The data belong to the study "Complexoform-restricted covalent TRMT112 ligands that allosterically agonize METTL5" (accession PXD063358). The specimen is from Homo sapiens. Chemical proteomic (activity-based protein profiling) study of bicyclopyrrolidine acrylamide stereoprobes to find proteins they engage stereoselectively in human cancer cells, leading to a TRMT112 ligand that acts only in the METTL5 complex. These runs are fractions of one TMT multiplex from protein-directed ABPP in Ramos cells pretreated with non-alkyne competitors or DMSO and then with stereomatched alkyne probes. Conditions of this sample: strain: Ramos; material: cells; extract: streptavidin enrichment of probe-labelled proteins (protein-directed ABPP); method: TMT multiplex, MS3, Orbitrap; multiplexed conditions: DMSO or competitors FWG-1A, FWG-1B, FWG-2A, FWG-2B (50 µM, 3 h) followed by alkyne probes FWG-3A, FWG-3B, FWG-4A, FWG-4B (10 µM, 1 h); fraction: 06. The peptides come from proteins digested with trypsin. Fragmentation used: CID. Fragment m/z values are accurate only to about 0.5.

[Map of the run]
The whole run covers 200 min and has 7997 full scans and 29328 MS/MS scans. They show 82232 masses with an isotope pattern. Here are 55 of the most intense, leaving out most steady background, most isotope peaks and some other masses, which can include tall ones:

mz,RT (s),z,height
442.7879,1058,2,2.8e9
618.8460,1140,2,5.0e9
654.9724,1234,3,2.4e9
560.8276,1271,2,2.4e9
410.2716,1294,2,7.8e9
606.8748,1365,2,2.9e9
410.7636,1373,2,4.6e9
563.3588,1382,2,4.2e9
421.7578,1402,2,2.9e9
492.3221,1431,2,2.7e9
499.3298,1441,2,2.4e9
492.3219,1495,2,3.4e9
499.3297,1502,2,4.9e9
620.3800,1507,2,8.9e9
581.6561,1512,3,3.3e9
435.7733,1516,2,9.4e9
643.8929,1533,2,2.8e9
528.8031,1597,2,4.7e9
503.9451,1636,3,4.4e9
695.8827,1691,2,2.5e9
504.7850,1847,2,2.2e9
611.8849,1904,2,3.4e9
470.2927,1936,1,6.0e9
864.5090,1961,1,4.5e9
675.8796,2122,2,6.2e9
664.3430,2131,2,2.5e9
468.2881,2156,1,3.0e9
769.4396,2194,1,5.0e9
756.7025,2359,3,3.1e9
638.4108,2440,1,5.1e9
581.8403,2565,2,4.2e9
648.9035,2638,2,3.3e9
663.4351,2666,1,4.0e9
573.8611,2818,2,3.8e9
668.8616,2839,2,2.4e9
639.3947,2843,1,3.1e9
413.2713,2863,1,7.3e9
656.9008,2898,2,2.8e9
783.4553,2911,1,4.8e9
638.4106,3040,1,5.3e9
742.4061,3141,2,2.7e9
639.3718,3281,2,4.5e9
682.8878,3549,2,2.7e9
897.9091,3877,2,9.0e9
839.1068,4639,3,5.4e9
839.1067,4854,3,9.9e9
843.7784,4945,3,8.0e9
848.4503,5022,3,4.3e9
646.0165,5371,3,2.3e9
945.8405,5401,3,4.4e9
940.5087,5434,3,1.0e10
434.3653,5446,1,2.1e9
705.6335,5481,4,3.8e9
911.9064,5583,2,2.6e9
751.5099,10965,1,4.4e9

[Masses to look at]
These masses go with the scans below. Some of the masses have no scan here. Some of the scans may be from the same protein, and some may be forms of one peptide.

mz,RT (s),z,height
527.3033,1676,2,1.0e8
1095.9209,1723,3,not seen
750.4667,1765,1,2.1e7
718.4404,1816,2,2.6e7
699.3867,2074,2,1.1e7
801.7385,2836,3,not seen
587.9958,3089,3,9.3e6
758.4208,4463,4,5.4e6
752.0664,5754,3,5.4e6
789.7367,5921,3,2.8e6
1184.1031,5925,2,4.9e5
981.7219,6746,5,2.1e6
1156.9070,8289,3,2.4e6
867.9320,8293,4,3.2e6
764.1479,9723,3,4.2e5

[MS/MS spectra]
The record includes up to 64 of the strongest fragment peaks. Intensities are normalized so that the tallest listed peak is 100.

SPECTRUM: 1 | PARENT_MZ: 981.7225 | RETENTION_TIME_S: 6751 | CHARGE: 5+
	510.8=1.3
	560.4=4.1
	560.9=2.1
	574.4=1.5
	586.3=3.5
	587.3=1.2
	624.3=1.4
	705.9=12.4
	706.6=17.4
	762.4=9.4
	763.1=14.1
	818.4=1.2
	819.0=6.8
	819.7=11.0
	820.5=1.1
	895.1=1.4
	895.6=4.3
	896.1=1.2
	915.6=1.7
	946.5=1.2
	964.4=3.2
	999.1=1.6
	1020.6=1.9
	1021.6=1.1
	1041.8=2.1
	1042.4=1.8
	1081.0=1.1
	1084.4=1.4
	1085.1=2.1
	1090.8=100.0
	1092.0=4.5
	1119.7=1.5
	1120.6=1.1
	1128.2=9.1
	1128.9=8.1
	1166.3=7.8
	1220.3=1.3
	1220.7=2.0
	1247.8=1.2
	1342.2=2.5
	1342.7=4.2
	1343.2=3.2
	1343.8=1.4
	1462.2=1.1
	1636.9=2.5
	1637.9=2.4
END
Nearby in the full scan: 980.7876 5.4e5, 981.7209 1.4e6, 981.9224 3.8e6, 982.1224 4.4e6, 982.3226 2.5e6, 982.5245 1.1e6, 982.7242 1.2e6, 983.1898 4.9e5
Possible sequences: {"[TMTpro]-VAVSTEEVQYLIPPESQVEK[TMTpro]PVAEDEPAAGDK[TMTpro]PAAAEQ": "60%"}
Interpreted peaks:
560.4 → b8++
586.3 → y6
587.3 → y6 isotope
705.9 → b10++
762.4 → b5
819.0 → b12++
1128.2 → y27+++
1128.9 → b18-H2O++
1636.9 → b12
1637.9 → b12 isotope

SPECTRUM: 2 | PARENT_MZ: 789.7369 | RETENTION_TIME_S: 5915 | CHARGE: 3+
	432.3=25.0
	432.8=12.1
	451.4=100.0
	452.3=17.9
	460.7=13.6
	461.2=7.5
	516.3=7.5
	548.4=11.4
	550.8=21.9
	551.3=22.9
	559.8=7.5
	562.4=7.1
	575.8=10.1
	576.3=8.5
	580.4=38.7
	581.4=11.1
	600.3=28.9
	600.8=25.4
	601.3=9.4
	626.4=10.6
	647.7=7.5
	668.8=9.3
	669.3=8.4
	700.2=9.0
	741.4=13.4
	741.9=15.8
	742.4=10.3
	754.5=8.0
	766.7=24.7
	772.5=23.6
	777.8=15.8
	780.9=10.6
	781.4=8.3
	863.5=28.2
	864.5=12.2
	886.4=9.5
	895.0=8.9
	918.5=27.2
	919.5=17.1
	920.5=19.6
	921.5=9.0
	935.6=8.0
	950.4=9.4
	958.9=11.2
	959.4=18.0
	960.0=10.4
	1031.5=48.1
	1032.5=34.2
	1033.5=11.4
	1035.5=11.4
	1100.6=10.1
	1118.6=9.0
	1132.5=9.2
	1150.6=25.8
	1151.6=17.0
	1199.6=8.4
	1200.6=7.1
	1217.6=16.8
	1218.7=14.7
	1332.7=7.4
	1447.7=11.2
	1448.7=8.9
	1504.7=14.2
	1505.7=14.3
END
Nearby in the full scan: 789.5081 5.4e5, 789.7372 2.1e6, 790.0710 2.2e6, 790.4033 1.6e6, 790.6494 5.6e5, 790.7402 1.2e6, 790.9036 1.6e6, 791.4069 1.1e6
Possible sequences: {"[TMTpro]-ASYYEISVDDGPWEK[TMTpro]": "99%"}
Interpreted peaks:
432.3 → y4++
451.4 → y1
452.3 → y1 isotope
460.7 → y5++
516.3 → b6++
550.8 → b7-H2O++
559.8 → b7++
562.4 → y2-H2O
575.8 → y7++
580.4 → y2
581.4 → y2 isotope
600.3 → b8-H2O++
626.4 → b3
668.8 → y9++
863.5 → y4
864.5 → y4 isotope
918.5 → b5
919.5 → b5 isotope
920.5 → y5
921.5 → y5 isotope
959.4 → b14++
1031.5 → b6
1032.5 → b6 isotope
1035.5 → y6
1100.6 → b7-H2O
1118.6 → b7
1150.6 → y7
1151.6 → y7 isotope
1199.6 → b8-H2O
1200.6 → b8-H2O isotope
1217.6 → b8
1218.7 → b8 isotope
1332.7 → b9
1447.7 → b10
1448.7 → b10 isotope
1504.7 → b11
1505.7 → b11 isotope

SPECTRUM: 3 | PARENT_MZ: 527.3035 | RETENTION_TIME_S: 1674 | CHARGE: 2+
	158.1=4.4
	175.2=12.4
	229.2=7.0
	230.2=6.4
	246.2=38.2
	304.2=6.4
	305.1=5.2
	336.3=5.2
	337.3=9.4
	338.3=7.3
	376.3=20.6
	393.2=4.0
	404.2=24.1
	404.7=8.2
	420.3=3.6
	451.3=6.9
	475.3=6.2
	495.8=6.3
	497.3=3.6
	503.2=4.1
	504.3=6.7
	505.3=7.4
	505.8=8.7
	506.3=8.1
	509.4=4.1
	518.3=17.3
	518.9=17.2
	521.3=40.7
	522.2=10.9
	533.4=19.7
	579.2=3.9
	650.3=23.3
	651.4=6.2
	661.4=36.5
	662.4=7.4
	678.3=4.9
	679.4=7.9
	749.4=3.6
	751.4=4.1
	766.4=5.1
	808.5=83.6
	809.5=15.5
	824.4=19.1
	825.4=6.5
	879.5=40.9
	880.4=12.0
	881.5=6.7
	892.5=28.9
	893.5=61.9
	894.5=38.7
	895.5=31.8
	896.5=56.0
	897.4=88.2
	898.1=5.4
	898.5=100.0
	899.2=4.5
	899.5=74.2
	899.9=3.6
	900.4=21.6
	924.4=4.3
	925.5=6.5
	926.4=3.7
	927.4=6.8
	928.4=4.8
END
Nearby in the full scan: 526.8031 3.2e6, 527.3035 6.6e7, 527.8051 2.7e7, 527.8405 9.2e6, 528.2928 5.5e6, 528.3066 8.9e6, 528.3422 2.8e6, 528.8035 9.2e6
Possible sequences: {"[TMTpro]-AVGFEAR": "98%"}
Interpreted peaks:
158.1 → y1-NH3
175.2 → y1
229.2 → y2-NH3
246.2 → y2
376.3 → b1
475.3 → b2
505.3 → y4-NH3
518.3 → prec-H2O++
661.4 → b4-H2O or y6-NH3
678.3 → y6
679.4 → b4
808.5 → b5
809.5 → b5 isotope
879.5 → b6
880.4 → b6 isotope

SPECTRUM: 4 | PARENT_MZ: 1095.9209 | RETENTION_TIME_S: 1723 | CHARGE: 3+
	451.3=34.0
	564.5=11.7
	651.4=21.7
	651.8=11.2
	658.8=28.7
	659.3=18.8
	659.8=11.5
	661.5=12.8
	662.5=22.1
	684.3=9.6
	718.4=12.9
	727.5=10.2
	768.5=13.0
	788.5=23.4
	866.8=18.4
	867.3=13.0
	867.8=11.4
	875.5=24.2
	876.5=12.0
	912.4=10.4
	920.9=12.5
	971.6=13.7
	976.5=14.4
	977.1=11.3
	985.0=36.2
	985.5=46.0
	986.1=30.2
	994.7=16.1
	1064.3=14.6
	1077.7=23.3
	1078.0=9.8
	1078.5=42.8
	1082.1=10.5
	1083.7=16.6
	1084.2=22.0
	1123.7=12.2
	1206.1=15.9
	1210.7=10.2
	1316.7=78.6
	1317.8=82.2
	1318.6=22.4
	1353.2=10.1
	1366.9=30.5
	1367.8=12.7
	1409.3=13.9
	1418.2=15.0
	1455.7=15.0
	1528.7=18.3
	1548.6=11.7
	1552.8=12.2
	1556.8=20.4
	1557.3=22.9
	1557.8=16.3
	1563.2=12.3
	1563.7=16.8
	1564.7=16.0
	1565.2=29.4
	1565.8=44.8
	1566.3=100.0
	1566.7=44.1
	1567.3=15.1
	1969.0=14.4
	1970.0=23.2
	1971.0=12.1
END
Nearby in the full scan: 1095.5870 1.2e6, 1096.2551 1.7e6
Possible sequences: {"[TMTpro]-AGK[TMTpro]EESGVSVSNSQPTNESHSIK[TMTpro] with an M+1 precursor": "75%", "[TMTpro]-AGK[TMTpro]EESGVSVSNSQ[Deamidated]PTNESHSIK[TMTpro]": "15%", "[TMTpro]-AGK[TMTpro]EESGVSVSNSQPTN[Deamidated]ESHSIK[TMTpro]": "5%"}
Deamidation and a 13C precursor both add about 1 Da.
Interpreted peaks, assuming the first:
451.3 → y1
564.5 → y2
651.4 → y3
658.8 → y9++
727.5 → b9++
788.5 → y4
866.8 → y13++
875.5 → y5
876.5 → y5 isotope
920.9 → b13++
985.5 → b14++
994.7 → b4
1084.2 → b16++
1123.7 → b5
1206.1 → b18++
1210.7 → b6 or y20++
1316.7 → y9
1317.8 → b20++
1366.9 → b8
1367.8 → b8 isotope
1455.7 → y22++
1552.8 → b10
1969.0 → b14

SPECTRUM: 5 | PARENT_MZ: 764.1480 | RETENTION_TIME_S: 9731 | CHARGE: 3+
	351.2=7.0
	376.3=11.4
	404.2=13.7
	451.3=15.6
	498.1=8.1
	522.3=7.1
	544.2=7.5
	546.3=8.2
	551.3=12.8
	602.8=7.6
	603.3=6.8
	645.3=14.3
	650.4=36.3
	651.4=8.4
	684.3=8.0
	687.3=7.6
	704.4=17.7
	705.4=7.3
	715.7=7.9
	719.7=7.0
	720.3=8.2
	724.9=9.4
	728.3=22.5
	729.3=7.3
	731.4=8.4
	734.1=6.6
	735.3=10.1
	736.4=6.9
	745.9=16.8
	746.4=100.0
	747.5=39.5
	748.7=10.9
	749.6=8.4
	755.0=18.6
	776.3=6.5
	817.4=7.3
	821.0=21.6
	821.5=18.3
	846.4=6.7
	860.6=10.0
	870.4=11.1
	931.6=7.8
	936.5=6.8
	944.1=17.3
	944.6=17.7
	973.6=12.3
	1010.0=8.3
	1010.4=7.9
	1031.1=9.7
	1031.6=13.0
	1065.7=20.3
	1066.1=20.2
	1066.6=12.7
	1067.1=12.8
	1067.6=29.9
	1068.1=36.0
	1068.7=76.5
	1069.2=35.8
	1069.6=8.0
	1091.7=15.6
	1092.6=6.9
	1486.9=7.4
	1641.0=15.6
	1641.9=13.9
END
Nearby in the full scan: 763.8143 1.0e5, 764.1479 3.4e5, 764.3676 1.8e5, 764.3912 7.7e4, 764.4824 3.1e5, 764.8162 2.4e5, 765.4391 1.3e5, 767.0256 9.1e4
Possible sequences: {"[TMTpro]-VFVPLLLLC[Carbamidomethyl]NIK[TMTpro]PR": "99%"}
Interpreted peaks:
376.3 → a1
404.2 → b1
546.3 → y6++
551.3 → b2
602.8 → y7++
650.4 → b3
651.4 → b3 isotope
704.4 → y3
705.4 → y3 isotope
728.3 → b10-H2O++
817.4 → y4
821.0 → y11++
860.6 → b5
870.4 → y12++
931.6 → y5
944.6 → y13++
973.6 → b6
1010.0 → b12++
1068.7 → b7-H2O
1091.7 → y6
1092.6 → y6 isotope
1641.0 → y11
1641.9 → y11 isotope

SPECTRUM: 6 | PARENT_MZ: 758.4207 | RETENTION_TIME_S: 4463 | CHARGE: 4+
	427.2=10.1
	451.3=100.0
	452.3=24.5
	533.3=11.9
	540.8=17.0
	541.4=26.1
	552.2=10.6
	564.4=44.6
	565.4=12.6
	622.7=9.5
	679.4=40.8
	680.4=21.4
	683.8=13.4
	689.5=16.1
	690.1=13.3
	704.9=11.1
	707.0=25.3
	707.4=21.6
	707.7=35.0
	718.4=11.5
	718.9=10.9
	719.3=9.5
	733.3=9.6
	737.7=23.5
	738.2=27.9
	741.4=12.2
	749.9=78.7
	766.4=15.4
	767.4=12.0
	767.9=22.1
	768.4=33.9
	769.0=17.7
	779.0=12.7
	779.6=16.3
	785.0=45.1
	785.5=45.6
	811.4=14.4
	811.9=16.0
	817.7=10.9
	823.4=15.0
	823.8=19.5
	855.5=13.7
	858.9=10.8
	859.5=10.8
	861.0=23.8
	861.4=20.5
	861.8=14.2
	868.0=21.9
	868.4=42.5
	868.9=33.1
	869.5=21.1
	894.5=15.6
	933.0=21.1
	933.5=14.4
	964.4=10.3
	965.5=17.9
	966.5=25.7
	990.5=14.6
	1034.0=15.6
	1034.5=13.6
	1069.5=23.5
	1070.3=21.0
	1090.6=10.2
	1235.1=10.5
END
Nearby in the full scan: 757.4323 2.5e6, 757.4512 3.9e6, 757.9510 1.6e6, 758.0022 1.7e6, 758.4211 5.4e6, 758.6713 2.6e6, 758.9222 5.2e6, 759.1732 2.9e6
Possible sequences: {"[TMTpro]-LK[TMTpro]TEPEEVSIEDSAQSDLK[TMTpro]": "99%"}
Interpreted peaks:
451.3 → y1
452.3 → y1 isotope
564.4 → y2
565.4 → y2 isotope
679.4 → y3
680.4 → y3 isotope
766.4 → y4
768.4 → b8++
811.4 → b9++
868.4 → b10++
894.5 → y5
965.5 → y6

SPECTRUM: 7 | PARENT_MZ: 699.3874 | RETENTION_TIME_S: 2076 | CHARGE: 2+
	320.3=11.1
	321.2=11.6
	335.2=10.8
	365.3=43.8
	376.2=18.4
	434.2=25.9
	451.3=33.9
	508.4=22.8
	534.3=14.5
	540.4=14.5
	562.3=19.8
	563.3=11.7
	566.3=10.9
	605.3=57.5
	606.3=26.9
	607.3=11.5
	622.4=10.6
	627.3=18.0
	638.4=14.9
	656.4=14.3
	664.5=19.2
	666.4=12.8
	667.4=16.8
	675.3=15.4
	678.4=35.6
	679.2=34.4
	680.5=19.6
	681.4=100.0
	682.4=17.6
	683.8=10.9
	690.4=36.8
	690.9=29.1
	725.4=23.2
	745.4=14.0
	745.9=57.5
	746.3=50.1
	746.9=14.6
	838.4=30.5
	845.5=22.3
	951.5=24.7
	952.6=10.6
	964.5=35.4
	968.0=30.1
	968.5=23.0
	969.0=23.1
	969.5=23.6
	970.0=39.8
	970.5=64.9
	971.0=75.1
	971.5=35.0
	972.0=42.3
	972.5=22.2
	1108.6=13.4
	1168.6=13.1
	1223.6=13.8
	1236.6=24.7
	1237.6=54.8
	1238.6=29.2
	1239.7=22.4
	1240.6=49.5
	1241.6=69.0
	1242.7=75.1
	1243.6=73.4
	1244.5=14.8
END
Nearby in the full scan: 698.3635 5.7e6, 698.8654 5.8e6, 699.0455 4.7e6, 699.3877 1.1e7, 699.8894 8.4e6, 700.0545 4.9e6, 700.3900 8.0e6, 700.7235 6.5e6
Possible sequences: {"[TMTpro]-EQYLIQGSR": "90%"}
Interpreted peaks:
434.2 → b1
534.3 → a2
562.3 → b2
656.4 → y6-NH3
690.4 → prec-H2O++
725.4 → b3
838.4 → b4
951.5 → b5
952.6 → b5 isotope
964.5 → y8
1223.6 → b8

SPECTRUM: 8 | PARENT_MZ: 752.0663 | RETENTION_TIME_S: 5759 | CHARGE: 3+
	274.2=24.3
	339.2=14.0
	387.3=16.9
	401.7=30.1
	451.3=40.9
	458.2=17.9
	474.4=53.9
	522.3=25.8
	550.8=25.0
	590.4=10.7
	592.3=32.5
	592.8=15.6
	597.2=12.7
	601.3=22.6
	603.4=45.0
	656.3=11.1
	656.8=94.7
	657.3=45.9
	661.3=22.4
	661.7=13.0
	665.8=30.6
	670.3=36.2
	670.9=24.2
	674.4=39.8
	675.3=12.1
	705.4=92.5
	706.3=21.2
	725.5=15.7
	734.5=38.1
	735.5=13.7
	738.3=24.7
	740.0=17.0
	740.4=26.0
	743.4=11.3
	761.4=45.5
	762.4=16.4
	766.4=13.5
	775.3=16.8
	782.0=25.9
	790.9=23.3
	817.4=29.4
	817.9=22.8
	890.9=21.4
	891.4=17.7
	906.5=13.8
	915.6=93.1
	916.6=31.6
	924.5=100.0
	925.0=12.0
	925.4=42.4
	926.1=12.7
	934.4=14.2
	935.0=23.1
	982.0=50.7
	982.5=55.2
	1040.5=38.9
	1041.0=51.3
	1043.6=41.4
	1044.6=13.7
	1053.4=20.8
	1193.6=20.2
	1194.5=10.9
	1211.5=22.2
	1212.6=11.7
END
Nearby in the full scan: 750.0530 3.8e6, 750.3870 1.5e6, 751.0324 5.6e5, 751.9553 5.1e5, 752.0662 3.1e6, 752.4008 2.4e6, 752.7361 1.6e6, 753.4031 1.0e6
Possible sequences: {"[TMTpro]-ALTDPIQGTEYSAESLVR": "99%"}
Interpreted peaks:
274.2 → y2
387.3 → y3
474.4 → y4
590.4 → b3
601.3 → b9++
603.4 → y5
665.8 → b10++
670.3 → y12++
674.4 → y6
675.3 → y6 isotope
705.4 → b4
706.3 → b4 isotope
743.4 → y7-H2O
761.4 → y7
762.4 → y7 isotope
775.3 → y14++
782.0 → b12-H2O++
790.9 → b12++
817.4 → b13-H2O++
890.9 → b14++
906.5 → y8-H2O
915.6 → b6
916.6 → b6 isotope
924.5 → y8
934.4 → b15++
982.0 → b16-H2O++
1040.5 → b17++
1043.6 → b7
1044.6 → b7 isotope
1053.4 → y9
1193.6 → y11-H2O
1194.5 → y11-H2O isotope
1211.5 → y11
1212.6 → y11 isotope

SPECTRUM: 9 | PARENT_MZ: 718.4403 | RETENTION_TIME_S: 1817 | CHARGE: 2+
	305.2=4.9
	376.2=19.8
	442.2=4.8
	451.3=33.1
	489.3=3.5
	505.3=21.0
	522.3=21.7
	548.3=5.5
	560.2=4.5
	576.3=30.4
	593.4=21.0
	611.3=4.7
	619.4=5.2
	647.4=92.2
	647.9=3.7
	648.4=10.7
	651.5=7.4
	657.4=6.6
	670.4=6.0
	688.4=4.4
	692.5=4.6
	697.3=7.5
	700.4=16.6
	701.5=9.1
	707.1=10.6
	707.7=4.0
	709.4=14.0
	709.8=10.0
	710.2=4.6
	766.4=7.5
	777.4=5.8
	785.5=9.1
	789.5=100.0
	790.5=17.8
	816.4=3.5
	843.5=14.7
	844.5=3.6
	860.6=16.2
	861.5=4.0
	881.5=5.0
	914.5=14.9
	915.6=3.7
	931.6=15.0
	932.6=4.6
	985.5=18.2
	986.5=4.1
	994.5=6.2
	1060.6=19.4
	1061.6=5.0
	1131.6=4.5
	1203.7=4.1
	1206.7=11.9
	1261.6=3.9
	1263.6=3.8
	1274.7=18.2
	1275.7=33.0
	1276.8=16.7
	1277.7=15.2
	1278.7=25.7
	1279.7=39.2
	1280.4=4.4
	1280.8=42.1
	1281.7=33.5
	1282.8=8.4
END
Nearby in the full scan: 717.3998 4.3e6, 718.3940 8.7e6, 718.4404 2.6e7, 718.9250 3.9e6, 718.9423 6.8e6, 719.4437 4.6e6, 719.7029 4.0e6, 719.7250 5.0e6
Possible sequences: {"[TMTpro]-EAAAVPAAK[TMTpro]": "60%", "[TMTpro]-EAAAPVAAK[TMTpro]": "30%", "[TMTpro]-AEAAVPAAK[TMTpro]": "5%"}
Two adjacent residues could be the other way round.
Interpreted peaks, assuming the first:
451.3 → y1
505.3 → b2
522.3 → y2
548.3 → a3
576.3 → b3
593.4 → y3
619.4 → a4
647.4 → b4
709.4 → prec-H2O++
789.5 → y5
790.5 → y5 isotope
843.5 → b6
844.5 → b6 isotope
860.6 → y6
861.5 → y6 isotope
914.5 → b7
915.6 → b7 isotope
931.6 → y7
932.6 → y7 isotope
985.5 → b8
986.5 → b8 isotope

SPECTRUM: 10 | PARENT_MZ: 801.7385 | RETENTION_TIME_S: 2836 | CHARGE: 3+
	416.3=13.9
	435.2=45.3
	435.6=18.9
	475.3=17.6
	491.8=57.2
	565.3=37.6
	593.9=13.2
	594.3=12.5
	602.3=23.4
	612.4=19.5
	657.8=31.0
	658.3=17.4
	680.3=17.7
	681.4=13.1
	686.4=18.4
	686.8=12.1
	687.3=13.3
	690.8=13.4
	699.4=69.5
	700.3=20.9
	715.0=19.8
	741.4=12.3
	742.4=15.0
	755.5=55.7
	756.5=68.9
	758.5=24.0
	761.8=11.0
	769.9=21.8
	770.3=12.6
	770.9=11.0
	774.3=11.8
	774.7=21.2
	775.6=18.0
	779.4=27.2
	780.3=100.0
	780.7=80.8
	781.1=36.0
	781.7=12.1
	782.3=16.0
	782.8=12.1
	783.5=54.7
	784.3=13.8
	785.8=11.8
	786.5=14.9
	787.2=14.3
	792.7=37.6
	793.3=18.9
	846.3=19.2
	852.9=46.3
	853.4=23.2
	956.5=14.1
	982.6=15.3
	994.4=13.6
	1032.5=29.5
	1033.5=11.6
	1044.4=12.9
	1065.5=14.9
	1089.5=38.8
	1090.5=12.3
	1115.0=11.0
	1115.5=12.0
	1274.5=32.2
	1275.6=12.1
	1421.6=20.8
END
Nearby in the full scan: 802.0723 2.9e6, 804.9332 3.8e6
Possible sequences: {"[TMTpro]-GLHEQIFGQGGEM[Oxidation]PGEAAVR": "99%"}
Interpreted peaks:
416.3 → y4
435.2 → b5++
475.3 → b2
491.8 → b6++
565.3 → b7++
593.9 → b8++
602.3 → y6
612.4 → b3
657.8 → b9++
686.4 → b10++
699.4 → y7
700.3 → y7 isotope
715.0 → b11++
741.4 → b4
779.4 → b12++
846.3 → y8
852.9 → b13++
982.6 → b6
994.4 → b16++
1032.5 → y10
1033.5 → y10 isotope
1065.5 → b18++
1089.5 → y11
1090.5 → y11 isotope
1115.5 → b19++
1274.5 → y13
1275.6 → y13 isotope
1421.6 → y14

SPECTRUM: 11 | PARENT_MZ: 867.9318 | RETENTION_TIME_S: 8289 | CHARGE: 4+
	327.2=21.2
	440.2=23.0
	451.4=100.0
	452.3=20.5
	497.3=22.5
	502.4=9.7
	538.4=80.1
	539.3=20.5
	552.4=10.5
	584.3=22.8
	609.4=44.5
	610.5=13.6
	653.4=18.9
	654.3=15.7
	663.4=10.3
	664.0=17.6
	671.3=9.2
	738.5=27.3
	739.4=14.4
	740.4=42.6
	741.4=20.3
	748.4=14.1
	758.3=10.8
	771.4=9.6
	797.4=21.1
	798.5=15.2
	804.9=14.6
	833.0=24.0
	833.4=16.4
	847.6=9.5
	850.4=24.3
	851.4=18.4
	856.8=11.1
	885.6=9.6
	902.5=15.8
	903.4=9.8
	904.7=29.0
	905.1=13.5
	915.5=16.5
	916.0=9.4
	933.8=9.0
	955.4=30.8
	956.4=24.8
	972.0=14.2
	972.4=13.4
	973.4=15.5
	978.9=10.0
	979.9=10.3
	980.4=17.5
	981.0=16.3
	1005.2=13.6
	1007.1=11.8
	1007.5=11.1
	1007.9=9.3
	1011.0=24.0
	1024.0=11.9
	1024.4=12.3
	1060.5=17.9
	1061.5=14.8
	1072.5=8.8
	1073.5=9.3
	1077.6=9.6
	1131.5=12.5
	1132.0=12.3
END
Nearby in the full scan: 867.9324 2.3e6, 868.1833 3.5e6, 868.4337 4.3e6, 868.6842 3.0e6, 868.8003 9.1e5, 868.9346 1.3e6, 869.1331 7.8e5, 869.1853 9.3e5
Possible sequences: {"[Acetyl]-AAAALGSSSGSASPAVAELC[Carbamidomethyl]QNTPETFLEASK[TMTpro]": "99%"}
Interpreted peaks:
327.2 → b4
440.2 → b5
451.4 → y1
452.3 → y1 isotope
497.3 → b6
538.4 → y2
539.3 → y2 isotope
584.3 → b7
609.4 → y3
610.5 → y3 isotope
653.4 → b8-H2O
671.3 → b8
738.5 → y4
739.4 → y4 isotope
740.4 → b9-H2O
741.4 → b9-H2O isotope
758.3 → b9
797.4 → b10-H2O
902.5 → b11
903.4 → b11 isotope
955.4 → b12-H2O
973.4 → b12
1060.5 → b13
1061.5 → b13 isotope
1072.5 → b23++

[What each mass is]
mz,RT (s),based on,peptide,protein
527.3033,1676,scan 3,[TMTpro]-AVGFEAR,NGLY1
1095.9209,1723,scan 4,[TMTpro]-AGK[TMTpro]EESGVSVSNSQPTNESHSIK[TMTpro] with an M+1 precursor (uncertain),SLC29A1
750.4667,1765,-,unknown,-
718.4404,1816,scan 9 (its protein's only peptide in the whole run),[TMTpro]-EAAAVPAAK[TMTpro] (uncertain),"OTUD1, if the peptide is right (rests on one peptide)"
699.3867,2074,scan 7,[TMTpro]-EQYLIQGSR,POLG
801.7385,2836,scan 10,[TMTpro]-GLHEQIFGQGGEM[Oxidation]PGEAAVR,POLG
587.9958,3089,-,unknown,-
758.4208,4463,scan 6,[TMTpro]-LK[TMTpro]TEPEEVSIEDSAQSDLK[TMTpro],IFI16
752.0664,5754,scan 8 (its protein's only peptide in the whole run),[TMTpro]-ALTDPIQGTEYSAESLVR,MALT1 (rests on one peptide)
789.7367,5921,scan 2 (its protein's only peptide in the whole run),[TMTpro]-ASYYEISVDDGPWEK[TMTpro],NADK2 (rests on one peptide)
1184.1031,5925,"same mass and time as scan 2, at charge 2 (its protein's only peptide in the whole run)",[TMTpro]-ASYYEISVDDGPWEK[TMTpro],NADK2 (rests on one peptide)
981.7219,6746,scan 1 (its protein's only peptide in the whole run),[TMTpro]-VAVSTEEVQYLIPPESQVEK[TMTpro]PVAEDEPAAGDK[TMTpro]PAAAEQ (uncertain),"CCDC32, if the peptide is right (rests on one peptide)"
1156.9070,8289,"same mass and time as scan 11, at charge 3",[Acetyl]-AAAALGSSSGSASPAVAELC[Carbamidomethyl]QNTPETFLEASK[TMTpro],NGLY1
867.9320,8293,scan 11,[Acetyl]-AAAALGSSSGSASPAVAELC[Carbamidomethyl]QNTPETFLEASK[TMTpro],NGLY1
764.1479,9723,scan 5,[TMTpro]-VFVPLLLLC[Carbamidomethyl]NIK[TMTpro]PR,SLC29A1

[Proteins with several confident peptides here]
- Scans 3 and 11: 2 peptides of Peptide-N(4)-(N-acetyl-beta-glucosaminyl)asparagine amidase (NGLY1, Q96IV0). These scans cover residues 2-33 and 322-328 of its 654 residues.
- Scans 4 and 5: 2 peptides of Equilibrative nucleoside transporter 1 (SLC29A1, Q99808). These scans cover residues 261-283 and 370-383 of its 456 residues.
- Scans 7 and 10: 2 peptides of DNA polymerase subunit gamma-1 (POLG, P54098). These scans cover residues 82-101 and 280-288 of its 1239 residues.